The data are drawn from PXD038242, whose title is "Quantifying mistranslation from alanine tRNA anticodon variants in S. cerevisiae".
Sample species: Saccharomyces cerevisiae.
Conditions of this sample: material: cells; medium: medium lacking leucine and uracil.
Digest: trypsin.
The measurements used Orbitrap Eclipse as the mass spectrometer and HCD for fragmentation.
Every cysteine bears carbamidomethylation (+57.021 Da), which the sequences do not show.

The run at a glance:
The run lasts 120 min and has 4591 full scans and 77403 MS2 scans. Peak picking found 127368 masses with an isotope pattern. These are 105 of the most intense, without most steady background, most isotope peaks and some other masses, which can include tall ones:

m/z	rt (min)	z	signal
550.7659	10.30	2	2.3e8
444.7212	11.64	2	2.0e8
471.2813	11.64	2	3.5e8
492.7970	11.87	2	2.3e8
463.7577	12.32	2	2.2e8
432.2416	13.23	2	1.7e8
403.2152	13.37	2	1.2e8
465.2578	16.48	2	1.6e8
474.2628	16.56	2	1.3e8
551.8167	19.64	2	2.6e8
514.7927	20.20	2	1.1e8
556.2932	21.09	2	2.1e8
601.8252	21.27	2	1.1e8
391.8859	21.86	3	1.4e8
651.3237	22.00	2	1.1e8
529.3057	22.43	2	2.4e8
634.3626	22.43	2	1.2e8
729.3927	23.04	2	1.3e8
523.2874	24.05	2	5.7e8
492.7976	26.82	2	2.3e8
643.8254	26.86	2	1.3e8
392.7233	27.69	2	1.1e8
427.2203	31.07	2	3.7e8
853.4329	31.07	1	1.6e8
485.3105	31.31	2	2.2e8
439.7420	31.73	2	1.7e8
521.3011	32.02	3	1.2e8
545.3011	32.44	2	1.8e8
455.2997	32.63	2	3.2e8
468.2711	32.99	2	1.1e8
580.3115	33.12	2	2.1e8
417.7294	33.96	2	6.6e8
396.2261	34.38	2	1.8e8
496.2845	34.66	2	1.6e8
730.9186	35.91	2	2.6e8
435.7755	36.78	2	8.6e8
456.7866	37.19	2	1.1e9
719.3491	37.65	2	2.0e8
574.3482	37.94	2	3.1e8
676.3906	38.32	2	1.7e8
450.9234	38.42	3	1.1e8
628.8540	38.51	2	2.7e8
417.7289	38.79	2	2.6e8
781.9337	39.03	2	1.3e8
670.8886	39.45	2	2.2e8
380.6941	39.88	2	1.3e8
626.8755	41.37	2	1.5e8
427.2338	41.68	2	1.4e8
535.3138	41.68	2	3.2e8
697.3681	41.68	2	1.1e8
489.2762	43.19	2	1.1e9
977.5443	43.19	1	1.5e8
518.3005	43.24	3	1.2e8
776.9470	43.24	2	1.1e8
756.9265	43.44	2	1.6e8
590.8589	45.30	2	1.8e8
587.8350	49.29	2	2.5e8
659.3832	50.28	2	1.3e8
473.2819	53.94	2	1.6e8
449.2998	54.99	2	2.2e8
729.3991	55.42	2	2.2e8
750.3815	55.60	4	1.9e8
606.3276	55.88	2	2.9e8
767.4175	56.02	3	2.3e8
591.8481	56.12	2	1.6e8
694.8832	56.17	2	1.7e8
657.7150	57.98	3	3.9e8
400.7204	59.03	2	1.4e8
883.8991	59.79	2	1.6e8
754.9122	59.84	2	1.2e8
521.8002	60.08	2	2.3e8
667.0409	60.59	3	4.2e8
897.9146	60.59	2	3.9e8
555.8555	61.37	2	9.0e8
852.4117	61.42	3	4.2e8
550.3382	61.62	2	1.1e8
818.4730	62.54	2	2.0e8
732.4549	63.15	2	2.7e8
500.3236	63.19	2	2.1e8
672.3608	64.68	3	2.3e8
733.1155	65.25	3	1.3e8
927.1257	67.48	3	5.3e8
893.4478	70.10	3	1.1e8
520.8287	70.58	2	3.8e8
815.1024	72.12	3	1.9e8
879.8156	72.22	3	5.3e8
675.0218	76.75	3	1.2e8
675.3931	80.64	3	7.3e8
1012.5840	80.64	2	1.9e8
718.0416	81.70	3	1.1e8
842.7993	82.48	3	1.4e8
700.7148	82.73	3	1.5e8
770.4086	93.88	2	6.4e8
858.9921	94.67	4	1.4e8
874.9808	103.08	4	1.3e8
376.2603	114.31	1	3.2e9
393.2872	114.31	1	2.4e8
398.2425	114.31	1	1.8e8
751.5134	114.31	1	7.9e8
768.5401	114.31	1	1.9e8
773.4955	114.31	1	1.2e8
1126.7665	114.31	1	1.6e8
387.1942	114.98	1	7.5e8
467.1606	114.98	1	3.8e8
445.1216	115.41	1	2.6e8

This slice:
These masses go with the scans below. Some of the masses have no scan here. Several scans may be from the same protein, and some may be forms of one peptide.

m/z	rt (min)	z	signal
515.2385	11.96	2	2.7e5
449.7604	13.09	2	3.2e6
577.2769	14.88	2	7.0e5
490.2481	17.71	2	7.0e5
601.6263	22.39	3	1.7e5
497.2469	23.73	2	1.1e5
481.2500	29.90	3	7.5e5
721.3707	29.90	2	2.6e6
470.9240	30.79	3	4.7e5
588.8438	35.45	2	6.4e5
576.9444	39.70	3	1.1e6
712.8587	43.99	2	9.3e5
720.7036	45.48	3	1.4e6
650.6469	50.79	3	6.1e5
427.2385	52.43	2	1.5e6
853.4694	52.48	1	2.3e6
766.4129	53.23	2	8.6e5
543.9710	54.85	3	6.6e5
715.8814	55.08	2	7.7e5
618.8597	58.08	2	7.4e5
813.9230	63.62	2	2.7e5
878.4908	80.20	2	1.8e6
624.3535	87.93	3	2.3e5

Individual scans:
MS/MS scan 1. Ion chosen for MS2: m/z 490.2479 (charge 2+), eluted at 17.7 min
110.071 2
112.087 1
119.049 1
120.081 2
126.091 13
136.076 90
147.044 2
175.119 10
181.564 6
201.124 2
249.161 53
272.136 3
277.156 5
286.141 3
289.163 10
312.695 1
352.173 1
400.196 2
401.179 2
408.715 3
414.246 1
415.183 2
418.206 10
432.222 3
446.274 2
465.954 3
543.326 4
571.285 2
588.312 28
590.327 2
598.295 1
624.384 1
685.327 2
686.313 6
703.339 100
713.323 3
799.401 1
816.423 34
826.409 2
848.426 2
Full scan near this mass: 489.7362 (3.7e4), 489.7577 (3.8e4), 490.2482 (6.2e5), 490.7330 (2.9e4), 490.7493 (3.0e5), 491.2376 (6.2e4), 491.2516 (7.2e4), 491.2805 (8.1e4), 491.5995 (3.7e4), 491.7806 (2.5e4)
Explained peaks: 112.087 Imm-R-NH3, 126.091 Imm-K(ac)-NH3, 136.076 Imm-Y, 175.119 y1, 249.161 a2, 272.136 y2-NH3, 277.156 b2, 286.141 internal DK[Acetyl], 289.163 y2, 352.173 y5 2+, 400.196 y3-H2O, 401.179 y3-NH3, 408.715 y6 2+, 415.183 internal DK[Acetyl]E, 418.206 y3, 571.285 y4-NH3, 588.312 y4, 685.327 y5-H2O, 686.313 y5-NH3, 703.339 y5, 799.401 y6-NH3, 816.423 y6
Candidate: YLDK[Acetyl]ENR
Confidence: almost certain, 99%

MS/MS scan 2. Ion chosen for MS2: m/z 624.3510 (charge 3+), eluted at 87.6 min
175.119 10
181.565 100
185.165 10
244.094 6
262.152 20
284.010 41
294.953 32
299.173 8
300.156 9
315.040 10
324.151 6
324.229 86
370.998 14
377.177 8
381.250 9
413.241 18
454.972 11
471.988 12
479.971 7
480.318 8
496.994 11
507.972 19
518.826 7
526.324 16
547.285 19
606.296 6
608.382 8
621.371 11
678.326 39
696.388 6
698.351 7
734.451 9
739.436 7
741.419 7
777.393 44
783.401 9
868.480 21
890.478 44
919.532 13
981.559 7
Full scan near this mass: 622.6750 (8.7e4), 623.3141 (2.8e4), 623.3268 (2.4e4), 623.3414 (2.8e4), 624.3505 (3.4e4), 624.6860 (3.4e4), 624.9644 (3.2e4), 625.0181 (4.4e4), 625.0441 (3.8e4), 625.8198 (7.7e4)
Explained peaks: 175.119 y1, 262.152 y2, 300.156 b2, 377.177 y3, 413.241 b3, 526.324 b4, 547.285 y4, 678.326 y5, 739.436 b6, 777.393 y6, 868.480 b7, 890.478 y7, 981.559 b8
Candidate: K[Acetyl]ELIVNEILVMK[Acetyl]DSR
Confidence: highly likely, 90%

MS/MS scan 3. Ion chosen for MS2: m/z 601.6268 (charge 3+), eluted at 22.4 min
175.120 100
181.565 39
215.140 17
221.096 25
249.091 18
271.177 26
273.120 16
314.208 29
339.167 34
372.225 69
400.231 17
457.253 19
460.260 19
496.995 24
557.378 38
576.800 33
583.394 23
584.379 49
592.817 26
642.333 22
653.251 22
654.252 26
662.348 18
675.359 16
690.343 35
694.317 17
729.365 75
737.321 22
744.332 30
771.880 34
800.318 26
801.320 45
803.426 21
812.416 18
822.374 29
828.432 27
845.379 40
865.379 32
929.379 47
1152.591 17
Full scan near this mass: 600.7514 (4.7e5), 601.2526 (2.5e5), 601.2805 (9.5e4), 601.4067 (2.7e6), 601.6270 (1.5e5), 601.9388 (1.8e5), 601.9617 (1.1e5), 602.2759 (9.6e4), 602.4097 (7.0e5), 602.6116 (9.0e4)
Explained peaks: 175.120 y1, 400.231 y3, 576.800 y10 2+, 675.359 y5, 812.416 y6, 1152.591 y10
Candidate: YAQNSSPTAAHFQPQR
Confidence: highly likely, 90%

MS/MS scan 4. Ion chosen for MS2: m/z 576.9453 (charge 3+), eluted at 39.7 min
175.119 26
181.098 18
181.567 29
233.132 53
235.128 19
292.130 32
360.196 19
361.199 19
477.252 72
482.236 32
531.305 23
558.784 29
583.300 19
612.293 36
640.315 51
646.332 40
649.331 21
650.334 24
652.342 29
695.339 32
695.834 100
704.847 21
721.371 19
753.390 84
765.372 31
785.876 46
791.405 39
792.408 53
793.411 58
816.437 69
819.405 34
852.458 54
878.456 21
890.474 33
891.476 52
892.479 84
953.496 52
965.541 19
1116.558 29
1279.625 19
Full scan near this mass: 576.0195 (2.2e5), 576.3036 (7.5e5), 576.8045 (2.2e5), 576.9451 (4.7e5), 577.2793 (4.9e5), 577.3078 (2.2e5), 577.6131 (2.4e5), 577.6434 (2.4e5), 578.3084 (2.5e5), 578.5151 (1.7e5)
Explained peaks: 175.119 y1, 361.199 y2, 477.252 y6 2+, 531.305 y3, 558.784 y7 2+, 640.315 y8 2+, 646.332 y4, 695.339 y9-H2O 2+, 695.834 y9-NH3 2+, 785.876 y10 2+, 816.437 y5, 953.496 y6, 1116.558 y7, 1279.625 y8
Candidate: GTYQYYHK[Acetyl]DK[Acetyl]WR
Confidence: highly likely, 90%

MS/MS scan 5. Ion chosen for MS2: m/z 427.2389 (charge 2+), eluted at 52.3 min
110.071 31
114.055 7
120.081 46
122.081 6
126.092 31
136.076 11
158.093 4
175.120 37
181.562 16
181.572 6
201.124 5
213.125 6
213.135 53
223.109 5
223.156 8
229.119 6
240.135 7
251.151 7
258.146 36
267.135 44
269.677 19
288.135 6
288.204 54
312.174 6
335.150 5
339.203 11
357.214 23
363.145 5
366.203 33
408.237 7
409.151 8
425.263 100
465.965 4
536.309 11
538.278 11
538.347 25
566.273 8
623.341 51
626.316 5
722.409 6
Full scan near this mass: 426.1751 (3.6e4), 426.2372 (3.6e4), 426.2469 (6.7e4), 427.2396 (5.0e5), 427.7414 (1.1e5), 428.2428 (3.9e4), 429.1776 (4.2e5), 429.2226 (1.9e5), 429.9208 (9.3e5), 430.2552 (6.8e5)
Explained peaks: 110.071 Imm-H, 120.081 Imm-F, 158.093 y1-NH3, 175.120 y1, 223.156 internal LH-CO, 251.151 internal LH, 269.677 y4 2+, 288.135 a3, 288.204 y2, 408.237 y3-NH3, 425.263 y3, 538.278 a5, 538.347 y4, 566.273 b5
Candidate: [Gln->pyro-Glu]-QGFLHIR
Confidence: almost certain, 98%

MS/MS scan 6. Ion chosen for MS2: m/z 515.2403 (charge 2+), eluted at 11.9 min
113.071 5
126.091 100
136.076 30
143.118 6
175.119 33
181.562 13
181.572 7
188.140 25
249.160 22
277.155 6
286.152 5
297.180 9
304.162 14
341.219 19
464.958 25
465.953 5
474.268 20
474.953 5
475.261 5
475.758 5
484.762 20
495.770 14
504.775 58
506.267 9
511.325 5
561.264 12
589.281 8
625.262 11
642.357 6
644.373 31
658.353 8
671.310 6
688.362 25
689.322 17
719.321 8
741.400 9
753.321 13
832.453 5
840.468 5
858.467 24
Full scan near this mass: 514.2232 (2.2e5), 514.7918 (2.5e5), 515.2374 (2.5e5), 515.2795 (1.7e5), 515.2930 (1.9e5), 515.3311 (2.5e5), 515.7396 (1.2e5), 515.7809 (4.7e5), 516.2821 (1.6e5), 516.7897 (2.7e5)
Explained peaks: 136.076 Imm-Y, 175.119 y1, 249.160 a2, 277.155 b2, 561.264 y5-CH4SO, 625.262 y5, 689.322 y6-CH4SO, 753.321 y6
Candidate: YLQSESM[Oxidation]R
Confidence: about even, 60%

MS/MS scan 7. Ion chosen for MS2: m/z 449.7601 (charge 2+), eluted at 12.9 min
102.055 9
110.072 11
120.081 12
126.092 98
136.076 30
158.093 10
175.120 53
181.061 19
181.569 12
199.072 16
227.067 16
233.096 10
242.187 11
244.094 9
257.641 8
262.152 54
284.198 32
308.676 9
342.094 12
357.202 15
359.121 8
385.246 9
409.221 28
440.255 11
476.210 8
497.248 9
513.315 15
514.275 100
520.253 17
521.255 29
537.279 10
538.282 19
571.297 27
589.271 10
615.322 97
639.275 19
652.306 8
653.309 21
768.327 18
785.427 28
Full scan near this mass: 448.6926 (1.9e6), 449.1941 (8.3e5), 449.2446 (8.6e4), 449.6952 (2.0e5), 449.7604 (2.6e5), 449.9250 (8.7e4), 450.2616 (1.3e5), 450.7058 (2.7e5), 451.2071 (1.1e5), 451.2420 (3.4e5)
Explained peaks: 126.092 Imm-K(ac)-NH3, 158.093 y1-NH3, 175.120 y1, 257.641 y4 2+, 284.198 b2, 385.246 b3, 497.248 y4-NH3, 514.275 y4, 615.322 y5, 785.427 y6
Candidate: LK[Acetyl]TPQNR
Confidence: almost certain, 98%

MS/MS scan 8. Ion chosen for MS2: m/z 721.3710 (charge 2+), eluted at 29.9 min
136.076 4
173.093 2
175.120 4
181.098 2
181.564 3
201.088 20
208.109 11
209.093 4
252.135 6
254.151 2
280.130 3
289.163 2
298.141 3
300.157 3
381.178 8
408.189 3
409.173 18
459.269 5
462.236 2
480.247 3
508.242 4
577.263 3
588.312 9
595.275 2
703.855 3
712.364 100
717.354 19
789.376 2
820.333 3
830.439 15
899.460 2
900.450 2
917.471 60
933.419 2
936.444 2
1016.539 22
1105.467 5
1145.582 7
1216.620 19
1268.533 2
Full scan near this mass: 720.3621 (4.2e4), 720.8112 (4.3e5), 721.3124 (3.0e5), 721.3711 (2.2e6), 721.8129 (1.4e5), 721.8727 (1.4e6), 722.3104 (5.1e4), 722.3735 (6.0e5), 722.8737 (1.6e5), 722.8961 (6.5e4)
Explained peaks: 173.093 internal AE-CO, 175.120 y1, 201.088 internal AE, 208.109 b2-H2O, 209.093 b2-NH3, 280.130 b3-NH3, 289.163 y2, 298.141 internal PAE, 300.157 internal EK[Acetyl], 408.189 b4-H2O, 409.173 b4-NH3, 459.269 y3, 508.242 b5-NH3, 588.312 y4, 595.275 b6-NH3, 712.364 parent-H2O 2+, 717.354 y5, 830.439 y6, 899.460 y7-H2O, 900.450 y7-NH3, 917.471 y7, 1016.539 y8, 1145.582 y9, 1216.620 y10
Candidate: QPAEVSIEEK[Acetyl]NR
Confidence: almost certain, 99%

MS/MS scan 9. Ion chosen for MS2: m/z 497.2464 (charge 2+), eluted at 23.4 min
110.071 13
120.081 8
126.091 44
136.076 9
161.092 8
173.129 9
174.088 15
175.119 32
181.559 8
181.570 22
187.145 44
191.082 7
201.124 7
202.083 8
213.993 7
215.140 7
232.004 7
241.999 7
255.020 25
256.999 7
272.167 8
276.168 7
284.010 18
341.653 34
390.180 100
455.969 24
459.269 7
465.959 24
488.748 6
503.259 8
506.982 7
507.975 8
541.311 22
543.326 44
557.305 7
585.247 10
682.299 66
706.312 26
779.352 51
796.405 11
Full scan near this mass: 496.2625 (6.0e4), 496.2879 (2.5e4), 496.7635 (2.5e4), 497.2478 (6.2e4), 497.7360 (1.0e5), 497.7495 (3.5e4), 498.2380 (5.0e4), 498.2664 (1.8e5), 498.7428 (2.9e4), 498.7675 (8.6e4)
Explained peaks: 136.076 Imm-Y, 175.119 y1, 187.145 a2, 215.140 b2, 341.653 y5 2+, 390.180 y6 2+, 585.247 y4, 682.299 y5, 779.352 y6
Candidate: TLPPYCSR
Confidence: more likely than not, 75%

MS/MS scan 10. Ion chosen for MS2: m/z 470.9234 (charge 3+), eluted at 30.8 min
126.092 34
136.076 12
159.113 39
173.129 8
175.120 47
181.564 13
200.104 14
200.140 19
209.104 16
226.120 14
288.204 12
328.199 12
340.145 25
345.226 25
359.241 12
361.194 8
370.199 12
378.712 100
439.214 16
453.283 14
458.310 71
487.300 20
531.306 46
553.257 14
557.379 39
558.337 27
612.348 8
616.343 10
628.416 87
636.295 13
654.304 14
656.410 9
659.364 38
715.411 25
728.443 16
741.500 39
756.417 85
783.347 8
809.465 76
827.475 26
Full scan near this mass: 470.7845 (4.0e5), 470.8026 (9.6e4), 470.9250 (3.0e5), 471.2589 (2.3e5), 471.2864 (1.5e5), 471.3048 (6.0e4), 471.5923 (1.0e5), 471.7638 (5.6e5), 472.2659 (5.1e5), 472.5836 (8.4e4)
Explained peaks: 126.092 Imm-K(ac)-NH3, 175.120 y1, 209.104 b2, 328.199 y2-NH3, 340.145 b3, 345.226 y2, 439.214 b4, 458.310 y3, 553.257 b5, 557.379 y4, 628.416 y5, 636.295 b6-H2O, 654.304 b6, 783.347 b7
Candidate: AHMVNTEAVIK[Acetyl]R
Confidence: almost certain, 99%

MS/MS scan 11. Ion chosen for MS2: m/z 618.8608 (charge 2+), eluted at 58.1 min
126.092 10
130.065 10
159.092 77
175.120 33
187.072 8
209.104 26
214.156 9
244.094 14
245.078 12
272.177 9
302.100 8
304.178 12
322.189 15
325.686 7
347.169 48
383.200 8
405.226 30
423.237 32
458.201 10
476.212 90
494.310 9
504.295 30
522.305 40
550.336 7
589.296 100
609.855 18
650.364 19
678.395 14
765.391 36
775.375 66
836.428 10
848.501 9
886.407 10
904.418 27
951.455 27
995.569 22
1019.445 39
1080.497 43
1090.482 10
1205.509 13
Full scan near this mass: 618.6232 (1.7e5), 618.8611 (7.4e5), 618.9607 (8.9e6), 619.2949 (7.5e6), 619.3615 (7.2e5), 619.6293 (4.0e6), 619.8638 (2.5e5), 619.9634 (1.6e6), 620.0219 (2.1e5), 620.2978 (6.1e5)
Explained peaks: 126.092 Imm-K(ac)-NH3, 175.120 y1, 214.156 a2, 550.336 y4, 609.855 parent-H2O 2+, 678.395 y5, 848.501 y6, 995.569 y7
Candidate: QIFK[Acetyl]QYVLR
Confidence: highly likely, 90%

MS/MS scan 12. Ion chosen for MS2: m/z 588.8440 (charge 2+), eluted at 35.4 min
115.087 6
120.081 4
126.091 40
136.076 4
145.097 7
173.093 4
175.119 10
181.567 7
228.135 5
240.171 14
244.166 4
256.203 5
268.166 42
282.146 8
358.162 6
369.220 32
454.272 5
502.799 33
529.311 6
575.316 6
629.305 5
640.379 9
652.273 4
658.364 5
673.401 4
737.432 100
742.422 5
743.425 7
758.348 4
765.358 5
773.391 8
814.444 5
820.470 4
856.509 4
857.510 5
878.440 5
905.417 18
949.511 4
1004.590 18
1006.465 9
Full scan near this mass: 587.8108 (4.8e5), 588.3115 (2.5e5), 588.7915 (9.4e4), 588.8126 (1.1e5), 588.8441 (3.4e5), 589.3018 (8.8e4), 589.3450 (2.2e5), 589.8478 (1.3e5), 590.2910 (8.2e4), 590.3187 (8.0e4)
Explained peaks: 126.091 Imm-K(ac)-NH3, 145.097 a2, 173.093 b2, 175.119 y1, 240.171 internal PK[Acetyl]-CO, 268.166 internal PK[Acetyl], 369.220 y7 2+, 454.272 y8 2+, 502.799 y9 2+, 529.311 y10-H2O 2+, 640.379 y6, 737.432 y7, 1004.590 y9
Candidate: TAPK[Acetyl]PPISAPR
Confidence: more likely than not, 80%

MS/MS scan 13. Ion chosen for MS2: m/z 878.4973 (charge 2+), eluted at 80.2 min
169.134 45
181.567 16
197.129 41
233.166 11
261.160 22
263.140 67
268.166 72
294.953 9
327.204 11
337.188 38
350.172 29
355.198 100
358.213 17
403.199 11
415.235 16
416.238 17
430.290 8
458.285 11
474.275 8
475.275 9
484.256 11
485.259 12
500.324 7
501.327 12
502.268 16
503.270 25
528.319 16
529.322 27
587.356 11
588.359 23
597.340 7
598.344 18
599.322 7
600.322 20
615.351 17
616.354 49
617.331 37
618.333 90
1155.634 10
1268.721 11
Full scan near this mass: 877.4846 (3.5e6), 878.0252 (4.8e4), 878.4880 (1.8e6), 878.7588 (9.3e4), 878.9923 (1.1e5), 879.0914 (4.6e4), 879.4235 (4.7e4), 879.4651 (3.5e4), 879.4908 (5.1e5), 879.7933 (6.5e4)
Explained peaks: 1155.634 y11, 1268.721 y12
Candidate: VTMGVITGDILVDGIPR
Confidence: about even, 60%
Also possible: LTINQGAKELAPMKNK [less likely, 5%]
The evidence is split between these peptides.

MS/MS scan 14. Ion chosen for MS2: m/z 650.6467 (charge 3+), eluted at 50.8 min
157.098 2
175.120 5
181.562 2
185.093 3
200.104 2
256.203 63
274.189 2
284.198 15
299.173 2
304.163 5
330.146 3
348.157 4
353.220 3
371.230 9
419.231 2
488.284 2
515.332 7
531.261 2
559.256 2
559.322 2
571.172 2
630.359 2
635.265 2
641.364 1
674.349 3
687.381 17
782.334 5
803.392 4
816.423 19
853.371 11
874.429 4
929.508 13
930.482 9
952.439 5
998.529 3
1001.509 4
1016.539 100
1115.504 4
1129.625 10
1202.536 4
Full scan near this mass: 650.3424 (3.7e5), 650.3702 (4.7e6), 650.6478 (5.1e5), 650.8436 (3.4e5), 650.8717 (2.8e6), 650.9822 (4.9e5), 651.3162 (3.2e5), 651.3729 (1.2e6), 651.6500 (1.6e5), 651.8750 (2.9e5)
Explained peaks: 175.120 y1, 304.163 y2, 488.284 y4, 559.322 y5, 674.349 y6, 803.392 y7, 874.429 y8
Candidate: SNNSK[Acetyl]AFDK[Acetyl]AEDAALER
Confidence: less likely, 30%

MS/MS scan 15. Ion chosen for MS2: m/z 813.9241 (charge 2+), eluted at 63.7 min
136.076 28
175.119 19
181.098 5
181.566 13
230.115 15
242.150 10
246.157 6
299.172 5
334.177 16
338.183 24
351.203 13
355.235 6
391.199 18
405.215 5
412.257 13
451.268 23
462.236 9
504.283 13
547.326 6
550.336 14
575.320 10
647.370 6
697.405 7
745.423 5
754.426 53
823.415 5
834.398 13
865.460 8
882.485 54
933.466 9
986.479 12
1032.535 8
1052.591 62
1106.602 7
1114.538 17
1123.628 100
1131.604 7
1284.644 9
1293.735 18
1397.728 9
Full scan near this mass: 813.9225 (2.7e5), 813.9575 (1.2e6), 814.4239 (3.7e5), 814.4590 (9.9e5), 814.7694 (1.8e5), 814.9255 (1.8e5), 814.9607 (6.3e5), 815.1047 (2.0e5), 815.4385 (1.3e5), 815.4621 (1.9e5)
Explained peaks: 136.076 Imm-Y, 175.119 y1, 230.115 b2, 823.415 y6, 986.479 y7, 1114.538 y8, 1284.644 y9, 1397.728 y10
Candidate: TQLK[Acetyl]QYCFELVR
Confidence: almost certain, 99%

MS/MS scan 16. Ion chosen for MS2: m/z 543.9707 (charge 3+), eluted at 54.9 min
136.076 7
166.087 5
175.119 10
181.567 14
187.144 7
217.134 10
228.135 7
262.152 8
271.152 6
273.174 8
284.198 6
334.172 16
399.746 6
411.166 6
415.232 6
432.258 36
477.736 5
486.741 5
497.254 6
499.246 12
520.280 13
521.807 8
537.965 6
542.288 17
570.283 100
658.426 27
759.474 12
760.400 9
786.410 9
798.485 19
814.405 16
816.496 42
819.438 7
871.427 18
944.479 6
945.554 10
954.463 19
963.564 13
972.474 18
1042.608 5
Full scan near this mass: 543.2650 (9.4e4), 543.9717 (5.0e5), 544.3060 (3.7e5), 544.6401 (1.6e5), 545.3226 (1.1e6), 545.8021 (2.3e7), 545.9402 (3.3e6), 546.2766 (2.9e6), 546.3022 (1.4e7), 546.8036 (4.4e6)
Explained peaks: 175.119 y1, 262.152 y2, 271.152 b2, 273.174 y4 2+, 284.198 internal IK[Acetyl], 334.172 b6 2+, 399.746 y7-H2O 2+, 415.232 y3-NH3, 432.258 y3, 477.736 b9-H2O 2+, 486.741 b9 2+, 499.246 b4, 521.807 y9-H2O 2+, 537.965 parent-H2O 3+, 542.288 a5, 570.283 b5, 658.426 y5, 759.474 y6, 786.410 a7, 798.485 y7-H2O, 814.405 b7, 816.496 y7, 871.427 b8, 944.479 a9, 945.554 y8-H2O, 954.463 b9-H2O, 963.564 y8, 972.474 b9, 1042.608 y9-H2O
Candidate: NRPMAPFGTIIK[Acetyl]SR
Confidence: almost certain, 99%

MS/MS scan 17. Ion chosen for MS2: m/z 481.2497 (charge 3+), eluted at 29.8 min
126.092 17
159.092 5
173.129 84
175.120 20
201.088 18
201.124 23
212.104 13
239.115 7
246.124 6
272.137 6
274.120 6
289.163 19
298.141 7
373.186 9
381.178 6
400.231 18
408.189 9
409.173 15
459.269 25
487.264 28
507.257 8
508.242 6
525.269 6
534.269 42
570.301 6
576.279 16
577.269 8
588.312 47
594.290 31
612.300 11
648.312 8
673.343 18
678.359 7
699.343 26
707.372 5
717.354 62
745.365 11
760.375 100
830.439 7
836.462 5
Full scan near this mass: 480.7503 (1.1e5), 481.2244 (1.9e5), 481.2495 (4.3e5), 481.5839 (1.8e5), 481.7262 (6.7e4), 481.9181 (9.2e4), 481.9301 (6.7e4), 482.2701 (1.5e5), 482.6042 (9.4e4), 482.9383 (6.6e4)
Same neutral mass as scan 8, in a different charge state and at about the same time. Shared peaks include that scan's y1, y2, y3, y4, y5 and y6.
Explained peaks: 126.092 Imm-K(ac)-NH3, 173.129 internal SI-CO, 175.120 y1, 201.088 internal AE, 201.124 internal SI, 272.137 y2-NH3, 289.163 y2, 298.141 internal PAE, 408.189 b4-H2O, 409.173 b4-NH3, 459.269 y3, 507.257 b5-H2O, 508.242 b5-NH3, 525.269 b5, 570.301 y4-H2O, 588.312 y4, 594.290 b6-H2O, 612.300 b6, 699.343 y5-H2O, 707.372 b7-H2O, 717.354 y5, 830.439 y6
Candidate: QPAEVSIEEK[Acetyl]NR
Confidence: almost certain, 99%

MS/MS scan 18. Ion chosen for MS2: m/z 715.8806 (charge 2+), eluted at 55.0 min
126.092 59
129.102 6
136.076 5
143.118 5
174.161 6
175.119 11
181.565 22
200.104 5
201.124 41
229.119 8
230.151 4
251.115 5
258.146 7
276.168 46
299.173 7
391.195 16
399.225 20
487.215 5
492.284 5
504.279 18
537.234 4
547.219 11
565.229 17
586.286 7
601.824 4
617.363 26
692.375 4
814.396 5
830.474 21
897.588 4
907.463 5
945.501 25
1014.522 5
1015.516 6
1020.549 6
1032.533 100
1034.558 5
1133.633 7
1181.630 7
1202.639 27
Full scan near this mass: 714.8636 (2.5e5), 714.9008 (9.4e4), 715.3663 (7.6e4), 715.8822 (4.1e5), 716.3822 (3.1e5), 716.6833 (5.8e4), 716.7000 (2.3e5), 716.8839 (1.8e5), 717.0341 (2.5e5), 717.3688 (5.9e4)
Explained peaks: 126.092 Imm-K(ac)-NH3, 143.118 Imm-K(ac), 175.119 y1, 201.124 a2, 229.119 b2, 230.151 internal K[Acetyl]S-CO, 258.146 internal K[Acetyl]S, 276.168 y2, 391.195 y3, 399.225 b3, 487.215 internal K[Acetyl]SDN, 504.279 y4, 601.824 y10 2+, 617.363 y5, 814.396 b7, 830.474 y7, 945.501 y8, 1014.522 y9-H2O, 1015.516 y9-NH3, 1032.533 y9, 1202.639 y10
Candidate: DIK[Acetyl]SDNVLLDTR
Confidence: almost certain, 99%

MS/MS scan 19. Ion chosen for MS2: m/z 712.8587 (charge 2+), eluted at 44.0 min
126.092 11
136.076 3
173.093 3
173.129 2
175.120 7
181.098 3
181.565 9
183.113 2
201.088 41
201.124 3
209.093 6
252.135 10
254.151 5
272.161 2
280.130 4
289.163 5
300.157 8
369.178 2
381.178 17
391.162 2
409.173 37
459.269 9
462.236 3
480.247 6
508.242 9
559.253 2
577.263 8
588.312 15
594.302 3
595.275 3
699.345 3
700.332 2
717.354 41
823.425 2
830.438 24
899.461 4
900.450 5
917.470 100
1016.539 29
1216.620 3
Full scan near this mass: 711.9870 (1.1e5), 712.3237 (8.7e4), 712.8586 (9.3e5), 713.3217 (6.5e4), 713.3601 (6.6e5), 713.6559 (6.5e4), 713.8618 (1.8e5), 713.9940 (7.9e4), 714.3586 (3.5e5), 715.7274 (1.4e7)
Relative to scan 17, this peptide measures about 17.02 Da lighter. The peaks in common include scan 17's y1, y2, y3, y4, y5 and y6. Shifted by that mass: scan 17's b5 to 508.242, b6 to 595.275.
Explained peaks: 126.092 Imm-K(ac)-NH3, 173.093 internal AE-CO, 173.129 internal SI-CO, 175.120 y1, 181.098 a2, 183.113 internal SI-H2O, 201.088 internal AE, 201.124 internal SI, 209.093 b2, 252.135 a3, 272.161 internal EK[Acetyl]-CO, 280.130 b3, 289.163 y2, 300.157 internal EK[Acetyl], 381.178 a4, 391.162 b4-H2O, 409.173 b4, 459.269 y3, 480.247 a5, 508.242 b5, 577.263 b6-H2O, 588.312 y4, 595.275 b6, 699.345 y5-H2O, 700.332 y5-NH3, 717.354 y5, 830.438 y6, 899.461 y7-H2O, 900.450 y7-NH3, 917.470 y7, 1016.539 y8, 1216.620 y10
Candidate: [Gln->pyro-Glu]-QPAEVSIEEK[Acetyl]NR
Confidence: almost certain, 99%

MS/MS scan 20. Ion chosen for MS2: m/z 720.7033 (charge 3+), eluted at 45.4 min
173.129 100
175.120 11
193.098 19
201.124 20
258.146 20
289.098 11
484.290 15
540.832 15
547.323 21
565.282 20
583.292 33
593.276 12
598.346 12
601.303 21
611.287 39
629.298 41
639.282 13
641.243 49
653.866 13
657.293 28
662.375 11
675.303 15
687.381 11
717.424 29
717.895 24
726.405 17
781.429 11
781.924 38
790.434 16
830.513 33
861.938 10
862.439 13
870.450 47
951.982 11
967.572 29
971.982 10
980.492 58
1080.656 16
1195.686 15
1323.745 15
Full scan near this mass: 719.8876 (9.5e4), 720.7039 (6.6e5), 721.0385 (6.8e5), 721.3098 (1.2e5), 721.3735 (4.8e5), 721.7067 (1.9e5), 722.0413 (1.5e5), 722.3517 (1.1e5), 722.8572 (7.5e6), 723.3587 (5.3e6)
Explained peaks: 173.129 a2, 175.120 y1, 201.124 b2, 258.146 b3, 289.098 internal CQ, 484.290 y8 2+, 540.832 y9 2+, 547.323 y5, 598.346 y10 2+, 653.866 y11-NH3 2+, 662.375 y11 2+, 717.424 y6, 717.895 y12-NH3 2+, 726.405 y12 2+, 781.429 y13-H2O 2+, 781.924 y13-NH3 2+, 790.434 y13 2+, 830.513 y7, 861.938 y14-NH3 2+, 862.439 y14-NH3 2+ iso1, 870.450 y14 2+, 951.982 y15 2+, 967.572 y8, 971.982 y16-NH3 2+, 980.492 y16 2+, 1080.656 y9, 1195.686 y10, 1323.745 y11
Candidate: SIGYCQQQDLHLK[Acetyl]TATVR
Confidence: almost certain, 99%

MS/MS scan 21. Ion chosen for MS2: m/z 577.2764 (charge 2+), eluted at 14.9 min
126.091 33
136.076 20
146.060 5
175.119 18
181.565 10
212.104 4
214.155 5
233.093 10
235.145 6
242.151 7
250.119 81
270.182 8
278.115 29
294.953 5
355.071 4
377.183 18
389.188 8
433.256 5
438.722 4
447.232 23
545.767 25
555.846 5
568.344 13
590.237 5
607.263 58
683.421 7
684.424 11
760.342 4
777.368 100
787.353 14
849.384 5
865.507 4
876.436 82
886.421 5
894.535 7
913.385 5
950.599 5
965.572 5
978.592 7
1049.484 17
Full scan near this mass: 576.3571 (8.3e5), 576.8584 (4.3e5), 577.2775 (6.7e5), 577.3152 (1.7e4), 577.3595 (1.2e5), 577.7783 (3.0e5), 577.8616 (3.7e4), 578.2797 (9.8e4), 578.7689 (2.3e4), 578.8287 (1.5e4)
Explained peaks: 126.091 Imm-K(ac)-NH3, 136.076 Imm-Y, 175.119 y1, 250.119 a2, 270.182 internal VK[Acetyl], 278.115 b2, 377.183 b3, 389.188 y6 2+, 438.722 y7 2+, 447.232 y4, 590.237 y5-NH3, 607.263 y5, 760.342 y6-NH3, 777.368 y6, 876.436 y7
Candidate: NYVK[Acetyl]CGTNR
Confidence: almost certain, 99%

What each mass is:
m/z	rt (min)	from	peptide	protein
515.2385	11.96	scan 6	YLQSESM[Oxidation]R (uncertain)	PER33, if the peptide is right
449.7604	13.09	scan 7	LK[Acetyl]TPQNR	PDR5
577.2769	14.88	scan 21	NYVK[Acetyl]CGTNR	REB1
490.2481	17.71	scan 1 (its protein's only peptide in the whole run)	YLDK[Acetyl]ENR	MTD1 (rests on one peptide)
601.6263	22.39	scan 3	YAQNSSPTAAHFQPQR	CLA4
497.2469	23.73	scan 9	TLPPYCSR (uncertain)	PER33, if the peptide is right
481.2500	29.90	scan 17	QPAEVSIEEK[Acetyl]NR	PDR5
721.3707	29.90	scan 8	QPAEVSIEEK[Acetyl]NR	PDR5
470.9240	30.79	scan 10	AHMVNTEAVIK[Acetyl]R	ALG5
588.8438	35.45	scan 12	TAPK[Acetyl]PPISAPR (uncertain)	CLA4, if the peptide is right
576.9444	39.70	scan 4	GTYQYYHK[Acetyl]DK[Acetyl]WR	PDR5
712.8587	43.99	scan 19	[Gln->pyro-Glu]-QPAEVSIEEK[Acetyl]NR	PDR5
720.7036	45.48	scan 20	SIGYCQQQDLHLK[Acetyl]TATVR	PDR5 (or a close relative)
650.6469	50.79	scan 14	SNNSK[Acetyl]AFDK[Acetyl]AEDAALER (only a guess)	REB1, if the peptide is right
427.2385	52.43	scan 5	[Gln->pyro-Glu]-QGFLHIR	ALG5
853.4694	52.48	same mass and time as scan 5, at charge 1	[Gln->pyro-Glu]-QGFLHIR	ALG5
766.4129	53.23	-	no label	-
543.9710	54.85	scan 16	NRPMAPFGTIIK[Acetyl]SR	PER33
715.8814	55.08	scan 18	DIK[Acetyl]SDNVLLDTR	CLA4
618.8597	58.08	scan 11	QIFK[Acetyl]QYVLR	PER33
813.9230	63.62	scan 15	TQLK[Acetyl]QYCFELVR	CLA4
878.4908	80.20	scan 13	VTMGVITGDILVDGIPR (uncertain)	PDR5 (or a close relative), if the peptide is right
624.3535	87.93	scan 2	K[Acetyl]ELIVNEILVMK[Acetyl]DSR	CLA4

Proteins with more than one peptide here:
- Scans 2, 3, 15 and 18: 4 peptides of Serine/threonine-protein kinase CLA4 (CLA4, P48562). These scans cover residues 119-130, 440-455, 604-618 and 693-704 of its 842 residues. Scan 12 may belong here too.
- Scans 4, 7, 8, 17, 19 and 20: 4 peptides of Pleiotropic ABC efflux transporter of multiple drugs (PDR5, P33302). These scans cover residues 264-270, 762-773, 945-962 and 973-984 of its 1511 residues. 1 of the peptides could also come from a close relative. Scan 13 may belong here too.
- Scans 5 and 10: 2 peptides of Dolichyl-phosphate beta-glucosyltransferase (ALG5, P40350). These scans cover residues 156-162 and 210-221 of its 334 residues.
- Scans 11 and 16: 2 peptides of Pore and endoplasmic reticulum protein of 33 kDa (PER33, Q12144). These scans cover residues 6-19 and 232-240 of its 273 residues. Scans 6 and 9 may belong here too.